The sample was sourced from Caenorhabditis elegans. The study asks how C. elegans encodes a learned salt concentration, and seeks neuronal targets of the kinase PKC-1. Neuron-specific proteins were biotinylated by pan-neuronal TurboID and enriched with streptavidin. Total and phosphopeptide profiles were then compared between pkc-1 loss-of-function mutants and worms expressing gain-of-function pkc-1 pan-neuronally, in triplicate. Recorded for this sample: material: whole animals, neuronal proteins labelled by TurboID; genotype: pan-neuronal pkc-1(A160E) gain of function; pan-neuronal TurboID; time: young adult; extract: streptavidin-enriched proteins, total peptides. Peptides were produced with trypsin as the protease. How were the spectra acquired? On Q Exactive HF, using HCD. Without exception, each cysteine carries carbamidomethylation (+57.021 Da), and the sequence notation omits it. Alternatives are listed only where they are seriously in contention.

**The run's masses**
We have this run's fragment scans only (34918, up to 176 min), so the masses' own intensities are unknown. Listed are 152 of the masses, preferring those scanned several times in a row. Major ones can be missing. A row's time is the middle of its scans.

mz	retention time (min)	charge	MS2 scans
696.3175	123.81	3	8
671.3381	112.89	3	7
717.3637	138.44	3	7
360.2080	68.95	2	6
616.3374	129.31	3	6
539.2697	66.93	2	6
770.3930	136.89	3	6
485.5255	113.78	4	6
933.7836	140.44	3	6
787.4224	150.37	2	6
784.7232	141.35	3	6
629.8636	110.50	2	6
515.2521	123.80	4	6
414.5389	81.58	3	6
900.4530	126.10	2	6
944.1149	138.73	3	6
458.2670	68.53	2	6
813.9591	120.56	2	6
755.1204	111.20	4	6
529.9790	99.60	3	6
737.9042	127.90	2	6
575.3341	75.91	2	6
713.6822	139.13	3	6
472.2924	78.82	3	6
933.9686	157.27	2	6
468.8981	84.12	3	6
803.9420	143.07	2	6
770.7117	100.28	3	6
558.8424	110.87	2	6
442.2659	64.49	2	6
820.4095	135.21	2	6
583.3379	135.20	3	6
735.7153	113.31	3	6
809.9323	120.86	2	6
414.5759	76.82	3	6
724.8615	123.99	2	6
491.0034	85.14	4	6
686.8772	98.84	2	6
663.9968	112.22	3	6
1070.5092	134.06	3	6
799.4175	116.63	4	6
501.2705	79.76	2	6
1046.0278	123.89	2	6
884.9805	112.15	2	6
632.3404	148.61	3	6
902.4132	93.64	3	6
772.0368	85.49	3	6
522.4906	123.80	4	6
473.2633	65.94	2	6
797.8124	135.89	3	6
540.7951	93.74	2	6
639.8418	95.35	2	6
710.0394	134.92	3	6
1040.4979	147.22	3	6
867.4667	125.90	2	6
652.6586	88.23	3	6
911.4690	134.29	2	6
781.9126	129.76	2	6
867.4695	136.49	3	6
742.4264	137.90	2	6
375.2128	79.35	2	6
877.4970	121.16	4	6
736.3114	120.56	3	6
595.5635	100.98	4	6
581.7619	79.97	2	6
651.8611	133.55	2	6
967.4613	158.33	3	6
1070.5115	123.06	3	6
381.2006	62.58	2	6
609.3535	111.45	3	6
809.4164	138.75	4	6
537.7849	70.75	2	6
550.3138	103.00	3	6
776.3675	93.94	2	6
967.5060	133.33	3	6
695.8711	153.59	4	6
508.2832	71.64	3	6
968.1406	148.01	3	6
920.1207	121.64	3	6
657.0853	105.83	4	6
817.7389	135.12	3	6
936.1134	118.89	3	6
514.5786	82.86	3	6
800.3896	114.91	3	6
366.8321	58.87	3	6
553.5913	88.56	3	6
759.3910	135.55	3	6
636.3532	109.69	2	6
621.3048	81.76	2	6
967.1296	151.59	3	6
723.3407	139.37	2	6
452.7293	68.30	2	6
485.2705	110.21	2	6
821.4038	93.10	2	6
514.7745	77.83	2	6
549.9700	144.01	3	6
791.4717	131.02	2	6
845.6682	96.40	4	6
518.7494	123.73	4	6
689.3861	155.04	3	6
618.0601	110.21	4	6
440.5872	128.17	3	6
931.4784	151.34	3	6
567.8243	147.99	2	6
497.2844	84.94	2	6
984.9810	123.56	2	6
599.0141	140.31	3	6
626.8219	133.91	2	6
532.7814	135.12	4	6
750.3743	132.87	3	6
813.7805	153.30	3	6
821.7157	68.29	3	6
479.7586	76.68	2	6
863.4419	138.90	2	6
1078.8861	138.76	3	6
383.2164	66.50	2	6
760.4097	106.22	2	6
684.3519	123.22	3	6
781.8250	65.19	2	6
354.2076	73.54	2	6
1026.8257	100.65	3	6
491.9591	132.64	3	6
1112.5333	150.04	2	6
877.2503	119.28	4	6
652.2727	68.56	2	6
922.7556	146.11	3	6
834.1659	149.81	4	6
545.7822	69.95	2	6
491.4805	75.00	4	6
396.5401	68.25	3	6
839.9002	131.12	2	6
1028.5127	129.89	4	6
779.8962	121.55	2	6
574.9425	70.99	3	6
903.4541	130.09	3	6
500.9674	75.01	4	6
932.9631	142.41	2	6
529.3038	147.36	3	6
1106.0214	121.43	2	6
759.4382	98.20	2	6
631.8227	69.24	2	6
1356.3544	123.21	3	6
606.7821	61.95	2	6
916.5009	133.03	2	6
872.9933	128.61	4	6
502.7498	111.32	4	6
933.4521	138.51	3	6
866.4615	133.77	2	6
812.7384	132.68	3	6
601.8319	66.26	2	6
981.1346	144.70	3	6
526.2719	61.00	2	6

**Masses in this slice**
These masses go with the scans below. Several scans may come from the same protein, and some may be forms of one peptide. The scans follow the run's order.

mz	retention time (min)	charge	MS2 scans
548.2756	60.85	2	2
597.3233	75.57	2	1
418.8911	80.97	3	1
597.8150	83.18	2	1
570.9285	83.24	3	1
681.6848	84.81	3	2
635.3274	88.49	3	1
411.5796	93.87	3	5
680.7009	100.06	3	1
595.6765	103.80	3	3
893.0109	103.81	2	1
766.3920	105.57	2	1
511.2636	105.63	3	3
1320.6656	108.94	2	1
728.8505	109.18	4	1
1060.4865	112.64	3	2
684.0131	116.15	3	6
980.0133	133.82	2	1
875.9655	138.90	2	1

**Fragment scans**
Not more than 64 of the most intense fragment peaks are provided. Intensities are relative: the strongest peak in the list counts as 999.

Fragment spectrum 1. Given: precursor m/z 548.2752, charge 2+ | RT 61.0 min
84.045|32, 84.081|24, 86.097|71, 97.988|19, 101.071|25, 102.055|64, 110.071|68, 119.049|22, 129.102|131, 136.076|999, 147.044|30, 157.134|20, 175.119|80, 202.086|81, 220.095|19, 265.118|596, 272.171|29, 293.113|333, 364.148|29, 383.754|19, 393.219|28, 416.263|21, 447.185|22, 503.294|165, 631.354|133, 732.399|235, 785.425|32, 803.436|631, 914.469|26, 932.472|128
Peptide matches: {"YEATQSQIR": 0.99}
From: Large ribosomal subunit protein uL4 (rpl-4, O02056)
Assignments: 136.076 (immonium Y); 803.436 (y7); 265.118 (a2); 293.113 (b2); 732.399 (y6); 503.294 (y4); 631.354 (y5); 932.472 (y8); 175.119 (y1); 86.097 (immonium L/I); 102.055 (immonium E); 785.425 (y7-H2O); 84.045 (immonium E-H2O); 364.148 (b3); 393.219 (y7-H2O(2+)); 914.469 (y8-H2O); 101.071 (immonium Q); 447.185 (b4-H2O); 416.263 (y3)

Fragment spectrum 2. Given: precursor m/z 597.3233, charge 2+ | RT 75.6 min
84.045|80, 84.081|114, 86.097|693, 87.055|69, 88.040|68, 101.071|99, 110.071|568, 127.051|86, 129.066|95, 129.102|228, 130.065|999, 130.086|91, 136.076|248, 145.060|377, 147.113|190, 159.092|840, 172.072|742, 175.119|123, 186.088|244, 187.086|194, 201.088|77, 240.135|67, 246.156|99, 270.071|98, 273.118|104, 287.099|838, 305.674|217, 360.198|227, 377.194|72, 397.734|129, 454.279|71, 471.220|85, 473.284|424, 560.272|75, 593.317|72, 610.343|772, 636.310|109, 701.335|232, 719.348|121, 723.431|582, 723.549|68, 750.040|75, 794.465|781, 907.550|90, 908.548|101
Peptide matches: {"NGDIALHLNAR": 0.99}
From: 32 kDa GBP (lec-2, Q20684)
Assignments: 287.099 (b3); 794.465 (y7); 610.343 (y5); 172.072 (b2); 86.097 (immonium L/I); 723.431 (y6); 110.071 (immonium H); 473.284 (y4); 186.088 (NA internal); 360.198 (y3); 305.674 (y5(2+)); 397.734 (y7(2+)); 175.119 (y1); 908.548 (y8+i); 246.156 (y2); 270.071 (b3-NH3); 907.550 (y8); 471.220 (b5); 593.317 (y5-NH3); 454.279 (y8(2+)); 87.055 (a1); 88.040 (immonium D)

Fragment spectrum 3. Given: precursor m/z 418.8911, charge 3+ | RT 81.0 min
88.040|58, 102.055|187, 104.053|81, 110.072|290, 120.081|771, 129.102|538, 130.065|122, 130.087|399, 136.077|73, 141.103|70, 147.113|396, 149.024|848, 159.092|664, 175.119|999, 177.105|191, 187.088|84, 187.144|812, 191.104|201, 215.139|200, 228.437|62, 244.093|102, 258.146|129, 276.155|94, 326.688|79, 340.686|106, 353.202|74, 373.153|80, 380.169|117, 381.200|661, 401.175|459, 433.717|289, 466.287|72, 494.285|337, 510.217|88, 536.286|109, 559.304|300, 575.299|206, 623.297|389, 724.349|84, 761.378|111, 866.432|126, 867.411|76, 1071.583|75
Peptide matches: {"RSHLWADIEK": 0.99}
From: Large ribosomal subunit protein uL4 (rpl-4, O02056)
Assignments: 159.092 (immonium W); 381.200 (b3); 129.102 (y1-H2O); 130.087 (y1-NH3); 147.113 (y1); 494.285 (b4); 110.072 (immonium H); 433.717 (b7(2+)); 575.299 (y5); 191.104 (b3(2+)); 102.055 (immonium E); 258.146 (y2-H2O); 866.432 (b7); 761.378 (y6); 340.686 (b5(2+)); 276.155 (y2); 373.153 (WAD internal); 353.202 (a3); 466.287 (a4); 88.040 (immonium D)

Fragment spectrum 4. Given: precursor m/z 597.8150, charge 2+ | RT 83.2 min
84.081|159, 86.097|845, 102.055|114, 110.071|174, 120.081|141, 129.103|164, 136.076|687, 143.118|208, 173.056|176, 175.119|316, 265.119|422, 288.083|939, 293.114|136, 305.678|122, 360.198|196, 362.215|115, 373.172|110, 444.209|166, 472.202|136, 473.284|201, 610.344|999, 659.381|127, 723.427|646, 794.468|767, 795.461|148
Compared with scan 2, this peptide measures about 0.98 Da heavier. The peaks in common include that scan's y1, y3, y4, y5, y5(2+), y6 and y7. Shifted by that mass: scan 2's b2 to 173.056, b3 to 288.083, b5 to 472.202.
Peptide matches: {"N[+0.9840]GDIALHLNAR": 0.98}
From: 32 kDa GBP (lec-2, Q20684)
Assignments: 610.344 (y5); 288.083 (b3); 86.097 (immonium L/I); 794.468 (y7); 723.427 (y6); 175.119 (y1); 473.284 (y4); 360.198 (y3); 173.056 (b2); 110.071 (immonium H); 444.209 (a5); 472.202 (b5); 305.678 (y5(2+)); 362.215 (y6(2+))

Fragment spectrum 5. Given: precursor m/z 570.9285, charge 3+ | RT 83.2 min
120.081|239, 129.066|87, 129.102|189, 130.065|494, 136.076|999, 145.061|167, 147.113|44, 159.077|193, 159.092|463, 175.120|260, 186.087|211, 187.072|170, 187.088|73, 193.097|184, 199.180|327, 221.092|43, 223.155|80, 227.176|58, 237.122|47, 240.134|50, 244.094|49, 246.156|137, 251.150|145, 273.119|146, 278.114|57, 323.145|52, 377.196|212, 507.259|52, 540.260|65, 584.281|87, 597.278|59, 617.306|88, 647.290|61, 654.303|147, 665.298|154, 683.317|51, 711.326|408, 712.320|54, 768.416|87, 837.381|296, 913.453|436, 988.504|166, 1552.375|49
Peptide matches: {"FSRPEYGYGGGYMAR": 0.99}
From: Uncharacterized protein (C18B2.3, Q18074)
Assignments: 136.076 (immonium Y); 711.326 (y7); 837.381 (b7); 175.120 (y1); 120.081 (immonium F); 377.196 (y3); 654.303 (y6); 246.156 (y2); 617.306 (b5); 540.260 (y4); 597.278 (y5); 278.114 (GYG internal)

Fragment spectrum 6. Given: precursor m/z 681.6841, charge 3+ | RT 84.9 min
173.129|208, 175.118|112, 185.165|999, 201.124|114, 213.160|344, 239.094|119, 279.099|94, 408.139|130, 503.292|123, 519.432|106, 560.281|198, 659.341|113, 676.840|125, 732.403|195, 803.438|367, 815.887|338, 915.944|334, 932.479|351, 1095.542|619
Relative to scan 1, this peptide measures about 947.49 Da heavier. Shared peaks include that scan's y1, y4, y6, y7 and y8.
Peptide matches: {"LVTVYDEKYEATQSQIR": 0.99}
From: Large ribosomal subunit protein uL4 (rpl-4, O02056)
Assignments: 185.165 (a2); 1095.542 (y9); 803.438 (y7); 932.479 (y8); 213.160 (b2); 815.887 (y13(2+)); 915.944 (y15(2+)); 173.129 (VT-CO internal); 732.403 (y6); 408.139 (YDE internal); 676.840 (y11(2+)); 503.292 (y4); 201.124 (VT internal); 175.118 (y1); 279.099 (YD internal)

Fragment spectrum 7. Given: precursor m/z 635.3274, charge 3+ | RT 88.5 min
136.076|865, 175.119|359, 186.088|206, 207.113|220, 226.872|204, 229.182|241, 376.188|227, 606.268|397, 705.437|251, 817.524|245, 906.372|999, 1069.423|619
Peptide matches: {"QKLGPVVIYGQDAECAR": 0.90}
From: Large ribosomal subunit protein uL4 (rpl-4, O02056)
Assignments: 906.372 (y8); 136.076 (immonium Y); 1069.423 (y9); 606.268 (y5); 175.119 (y1); 705.437 (b7-NH3); 817.524 (b8-H2O); 186.088 (GQ internal)

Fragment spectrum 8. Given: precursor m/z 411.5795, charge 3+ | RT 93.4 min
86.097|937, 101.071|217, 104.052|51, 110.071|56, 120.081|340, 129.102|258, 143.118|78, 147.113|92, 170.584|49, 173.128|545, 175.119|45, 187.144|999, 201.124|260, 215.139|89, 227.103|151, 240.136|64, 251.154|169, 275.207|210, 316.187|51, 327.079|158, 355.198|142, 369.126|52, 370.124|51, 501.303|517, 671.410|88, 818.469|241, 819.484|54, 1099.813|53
Peptide matches: {"TLTVFGIPEKK": 0.99}
From: 32 kDa GBP (lec-2, Q20684)
Assignments: 187.144 (a2); 86.097 (immonium L/I); 173.128 (TV-CO internal); 501.303 (y4); 120.081 (immonium F); 201.124 (TV internal); 129.102 (y1-H2O); 818.469 (y7); 275.207 (y2); 251.154 (y4(2+)); 227.103 (PE internal); 355.198 (PEK internal); 147.113 (y1); 215.139 (b2); 671.410 (y6); 316.187 (b3)

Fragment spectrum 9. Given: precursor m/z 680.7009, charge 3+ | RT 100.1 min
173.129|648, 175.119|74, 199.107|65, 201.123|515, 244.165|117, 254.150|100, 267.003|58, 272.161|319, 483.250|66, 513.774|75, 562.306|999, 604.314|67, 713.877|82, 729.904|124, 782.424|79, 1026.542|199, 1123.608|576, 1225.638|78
Peptide matches: {"SLAASALTTTPPFHSVGVQR": 0.90}
From: Uncharacterized protein (C18B2.3, Q18074)
Assignments: 562.306 (y10(2+)); 173.129 (a2); 1123.608 (y10); 201.123 (b2); 272.161 (b3); 1026.542 (y9); 244.165 (a3); 254.150 (b3-H2O); 713.877 (y13(2+)); 782.424 (y7); 513.774 (y9(2+)); 175.119 (y1); 604.314 (y11-NH3(2+)); 483.250 (b6-H2O); 199.107 (TP internal)

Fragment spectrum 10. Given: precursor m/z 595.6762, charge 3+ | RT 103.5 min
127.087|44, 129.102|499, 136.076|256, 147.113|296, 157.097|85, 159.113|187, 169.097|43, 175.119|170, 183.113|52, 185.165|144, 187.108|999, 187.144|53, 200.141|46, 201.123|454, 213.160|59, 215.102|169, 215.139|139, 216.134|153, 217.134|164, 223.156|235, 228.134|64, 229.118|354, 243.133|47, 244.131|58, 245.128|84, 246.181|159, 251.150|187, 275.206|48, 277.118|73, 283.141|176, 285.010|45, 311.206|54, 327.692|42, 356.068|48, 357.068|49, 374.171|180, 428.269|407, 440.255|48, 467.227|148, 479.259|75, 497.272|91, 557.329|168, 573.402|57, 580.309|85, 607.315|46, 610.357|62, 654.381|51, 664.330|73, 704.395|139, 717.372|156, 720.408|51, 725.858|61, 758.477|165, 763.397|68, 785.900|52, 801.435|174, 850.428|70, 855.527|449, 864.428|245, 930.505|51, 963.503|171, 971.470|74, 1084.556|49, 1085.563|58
Peptide matches: {"SKLVEPFEPGQTLIVK": 0.99}
From: 32 kDa GBP (lec-2, Q20684)
Assignments: 129.102 (y1-H2O); 855.527 (y8); 428.269 (y8(2+)); 147.113 (y1); 374.171 (EPF internal); 283.141 (PGQ internal); 557.329 (b5); 758.477 (y7); 246.181 (y2); 216.134 (b2); 497.272 (PGQTL internal); 610.357 (PGQTLI internal); 1085.563 (b10+i); 573.402 (y5); 311.206 (b3-H2O); 654.381 (b6); 930.505 (b8); 1084.556 (b10); 327.692 (b6(2+))

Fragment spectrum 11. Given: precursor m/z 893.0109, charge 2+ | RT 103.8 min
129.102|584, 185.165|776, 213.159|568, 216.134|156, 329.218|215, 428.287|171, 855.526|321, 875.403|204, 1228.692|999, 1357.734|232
Peptide matches: {"SKLVEPFEPGQTLIVK": 0.90}
From: 32 kDa GBP (lec-2, Q20684)
Assignments: 1228.692 (y11); 185.165 (LV-CO internal); 129.102 (y1-H2O); 213.159 (LV internal); 855.526 (y8); 1357.734 (y12); 329.218 (b3); 428.287 (b4); 216.134 (b2)

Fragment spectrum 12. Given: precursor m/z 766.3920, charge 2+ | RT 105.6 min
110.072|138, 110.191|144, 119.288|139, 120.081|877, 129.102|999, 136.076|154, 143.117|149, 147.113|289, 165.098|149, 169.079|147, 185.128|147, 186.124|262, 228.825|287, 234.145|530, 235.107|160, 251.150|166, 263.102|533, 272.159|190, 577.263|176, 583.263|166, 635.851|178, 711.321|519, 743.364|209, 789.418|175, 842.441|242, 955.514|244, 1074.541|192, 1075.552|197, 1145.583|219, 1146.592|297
Peptide matches: {"FDEGKLVFNTFSK": 0.99}
From: 32 kDa GBP (lec-2, Q20684)
Assignments: 129.102 (y1-H2O); 120.081 (immonium F); 263.102 (b2); 234.145 (y2); 147.113 (y1); 186.124 (GK internal); 955.514 (y8); 842.441 (y7); 743.364 (y6); 577.263 (b5); 789.418 (b7); 235.107 (a2)

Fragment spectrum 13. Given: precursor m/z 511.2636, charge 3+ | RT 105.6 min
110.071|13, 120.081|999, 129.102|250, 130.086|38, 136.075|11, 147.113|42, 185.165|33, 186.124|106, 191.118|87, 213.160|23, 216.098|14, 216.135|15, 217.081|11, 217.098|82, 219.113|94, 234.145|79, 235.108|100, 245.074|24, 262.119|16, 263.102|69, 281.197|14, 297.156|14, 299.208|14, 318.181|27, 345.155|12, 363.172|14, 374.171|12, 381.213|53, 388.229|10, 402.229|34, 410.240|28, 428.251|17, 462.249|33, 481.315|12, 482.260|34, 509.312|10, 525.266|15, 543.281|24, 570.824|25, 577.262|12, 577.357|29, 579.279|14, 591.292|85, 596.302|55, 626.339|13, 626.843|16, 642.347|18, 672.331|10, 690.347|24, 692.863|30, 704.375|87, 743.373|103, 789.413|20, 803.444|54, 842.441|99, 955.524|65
The same neutral mass as scan 12, in a different charge state and at about the same time. Shared peaks include scan 12's b2, b5, b7, y1, y2, y6, y7 and y8.
Peptide matches: {"FDEGKLVFNTFSK": 0.99}
From: 32 kDa GBP (lec-2, Q20684)
Assignments: 120.081 (immonium F); 129.102 (y1-H2O); 186.124 (GK internal); 743.373 (y6); 235.108 (a2); 842.441 (y7); 234.145 (y2); 263.102 (b2); 955.524 (y8); 596.302 (y5); 381.213 (y3); 147.113 (y1); 130.086 (y1-NH3); 482.260 (y4); 185.165 (LV-CO internal); 692.863 (y12(2+)); 570.824 (y10(2+)); 245.074 (DE internal); 690.347 (b6); 213.160 (LV internal); 789.413 (b7); 428.251 (EGKL internal); 262.119 (FN internal); 626.843 (y11-H2O(2+)+i); 216.135 (y2-H2O); 579.279 (y5-NH3); 299.208 (GKL internal); 216.098 (NT internal); 626.339 (y11-H2O(2+)); 577.262 (b5); 217.081 (DE-CO internal); 672.331 (b6-H2O)

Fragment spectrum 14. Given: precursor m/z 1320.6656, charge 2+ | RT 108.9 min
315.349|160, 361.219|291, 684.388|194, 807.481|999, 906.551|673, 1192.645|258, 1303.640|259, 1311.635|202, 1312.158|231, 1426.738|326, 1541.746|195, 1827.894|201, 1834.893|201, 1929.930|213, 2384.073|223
Peptide matches: {"FTVNLHTNTADFSGNDVPLHVSVR": 0.90}
From: 32 kDa GBP (lec-2, Q20684)
Assignments: 807.481 (y7); 906.551 (y8); 1426.738 (y13); 361.219 (y3); 1192.645 (y11); 1827.894 (y17)

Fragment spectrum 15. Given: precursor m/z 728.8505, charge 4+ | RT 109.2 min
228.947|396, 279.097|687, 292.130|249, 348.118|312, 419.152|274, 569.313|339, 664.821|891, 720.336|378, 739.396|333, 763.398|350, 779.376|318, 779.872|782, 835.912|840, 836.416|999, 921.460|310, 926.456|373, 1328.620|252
Peptide matches: {"YSYGNTDTGLGILTQSESVYGHHSGIR": 0.60}
From: Uncharacterized protein (C18B2.3, Q18074), if the peptide is right
Assignments: 836.416 (y15(2+)+i); 664.821 (y12(2+)); 835.912 (y15(2+)); 720.336 (y13-NH3(2+)); 926.456 (y8); 763.398 (y7); 569.313 (y5); 779.376 (y14(2+)); 1328.620 (y12)

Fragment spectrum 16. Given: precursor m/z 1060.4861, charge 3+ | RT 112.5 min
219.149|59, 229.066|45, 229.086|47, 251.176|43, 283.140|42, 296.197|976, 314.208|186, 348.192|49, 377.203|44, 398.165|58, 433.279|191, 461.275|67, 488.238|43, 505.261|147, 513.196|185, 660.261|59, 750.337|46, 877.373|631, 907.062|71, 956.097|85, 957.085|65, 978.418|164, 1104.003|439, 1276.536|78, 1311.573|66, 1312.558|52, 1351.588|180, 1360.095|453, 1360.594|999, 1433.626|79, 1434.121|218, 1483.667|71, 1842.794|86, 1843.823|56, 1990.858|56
Peptide matches: {"ITVFPANDDPLNRVEQCTMTPCDQTEK": 0.90}
From: UPF0375 protein Y45F10C.4 (Y45F10C.4, O45944)
Assignments: 1360.594 (y23(2+)+i); 296.197 (b3-H2O); 877.373 (y7); 1360.095 (y23(2+)); 1104.003 (y18(2+)); 1434.121 (y24(2+)+i); 433.279 (a4); 314.208 (b3); 513.196 (PANDD internal); 1351.588 (y23-NH3(2+)); 978.418 (y8); 505.261 (y4); 1433.626 (y24(2+)); 461.275 (b4); 1311.573 (y22(2+)); 398.165 (PAND internal); 348.192 (TVF internal); 377.203 (y3); 488.238 (y4-NH3); 283.140 (PAN internal)

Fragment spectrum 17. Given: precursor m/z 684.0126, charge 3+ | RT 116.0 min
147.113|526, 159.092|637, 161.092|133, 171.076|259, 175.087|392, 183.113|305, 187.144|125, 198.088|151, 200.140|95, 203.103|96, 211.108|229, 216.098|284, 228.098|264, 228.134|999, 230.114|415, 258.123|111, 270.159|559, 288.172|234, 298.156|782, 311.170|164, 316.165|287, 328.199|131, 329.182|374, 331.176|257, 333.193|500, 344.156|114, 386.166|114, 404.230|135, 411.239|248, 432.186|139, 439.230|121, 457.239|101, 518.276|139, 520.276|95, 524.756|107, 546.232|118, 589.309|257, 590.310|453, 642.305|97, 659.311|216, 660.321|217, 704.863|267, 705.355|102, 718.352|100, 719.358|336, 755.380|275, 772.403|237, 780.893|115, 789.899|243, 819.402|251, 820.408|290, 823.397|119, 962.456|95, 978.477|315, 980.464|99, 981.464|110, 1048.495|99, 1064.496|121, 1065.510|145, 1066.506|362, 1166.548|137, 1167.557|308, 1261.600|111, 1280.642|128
Peptide matches: unidentified

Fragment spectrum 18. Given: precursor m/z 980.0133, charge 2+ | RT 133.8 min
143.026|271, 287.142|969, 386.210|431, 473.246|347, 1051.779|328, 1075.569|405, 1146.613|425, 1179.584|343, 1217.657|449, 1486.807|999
Peptide matches: {"[+42.0106]-MLVSPTAAATSIEQQTIR": 0.90}
From: Protein ctg-1 (ctg-1, O17907)
Assignments: 1486.807 (y14); 287.142 (b2); 1217.657 (y11); 386.210 (b3); 1146.613 (y10); 1075.569 (y9); 473.246 (b4)

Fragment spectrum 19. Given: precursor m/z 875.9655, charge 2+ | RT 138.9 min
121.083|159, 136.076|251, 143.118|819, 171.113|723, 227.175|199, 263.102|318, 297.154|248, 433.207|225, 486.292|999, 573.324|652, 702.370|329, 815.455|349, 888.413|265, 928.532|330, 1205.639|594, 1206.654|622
Peptide matches: {"AVFDLGGYIIESPLEK": 0.99}
From: Acyl-CoA dehydrogenase family member 9, mitochondrial (acdh-13, H2KYN3)
Assignments: 486.292 (y4); 143.118 (a2); 171.113 (b2); 573.324 (y5); 1205.639 (y11); 815.455 (y7); 928.532 (y8); 702.370 (y6); 263.102 (FD internal); 136.076 (immonium Y); 433.207 (b4); 227.175 (II internal)

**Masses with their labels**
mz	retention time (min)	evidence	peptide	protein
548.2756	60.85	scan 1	YEATQSQIR	rpl-4
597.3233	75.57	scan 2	NGDIALHLNAR	lec-2
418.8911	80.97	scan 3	RSHLWADIEK	rpl-4
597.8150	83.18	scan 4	N[+0.9840]GDIALHLNAR	lec-2
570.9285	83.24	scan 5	FSRPEYGYGGGYMAR	C18B2.3
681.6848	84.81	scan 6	LVTVYDEKYEATQSQIR	rpl-4
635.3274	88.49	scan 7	QKLGPVVIYGQDAECAR	rpl-4
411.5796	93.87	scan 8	TLTVFGIPEKK	lec-2
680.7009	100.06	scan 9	SLAASALTTTPPFHSVGVQR	C18B2.3
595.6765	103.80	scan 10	SKLVEPFEPGQTLIVK	lec-2
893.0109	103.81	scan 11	SKLVEPFEPGQTLIVK	lec-2
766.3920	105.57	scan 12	FDEGKLVFNTFSK	lec-2
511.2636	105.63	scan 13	FDEGKLVFNTFSK	lec-2
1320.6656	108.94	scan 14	FTVNLHTNTADFSGNDVPLHVSVR	lec-2
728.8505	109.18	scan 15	YSYGNTDTGLGILTQSESVYGHHSGIR (uncertain)	C18B2.3, if the peptide is right
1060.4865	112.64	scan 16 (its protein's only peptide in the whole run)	ITVFPANDDPLNRVEQCTMTPCDQTEK	Y45F10C.4 (rests on one peptide)
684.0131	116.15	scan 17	no label	-
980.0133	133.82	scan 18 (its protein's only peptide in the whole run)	[+42.0106]-MLVSPTAAATSIEQQTIR	ctg-1 (rests on one peptide)
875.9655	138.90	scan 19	AVFDLGGYIIESPLEK	acdh-13

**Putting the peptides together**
- Scans 1, 3, 6 and 7: 4 peptides of Large ribosomal subunit protein uL4 (rpl-4, O02056). These scans cover residues 6-22, 172-181 and 202-218 of its 345 residues.
- Scans 2, 4, 8, 10, 11, 12, 13 and 14: 5 peptides of 32 kDa GBP (lec-2, Q20684). These scans cover residues 980-995, 1005-1041, 1131-1141 and 1153-1163 of its 1245 residues.
- Scans 5 and 9: 2 peptides of Uncharacterized protein (C18B2.3, Q18074). These scans cover residues 45-59 and 72-91 of its 236 residues. Scan 15 may belong here too.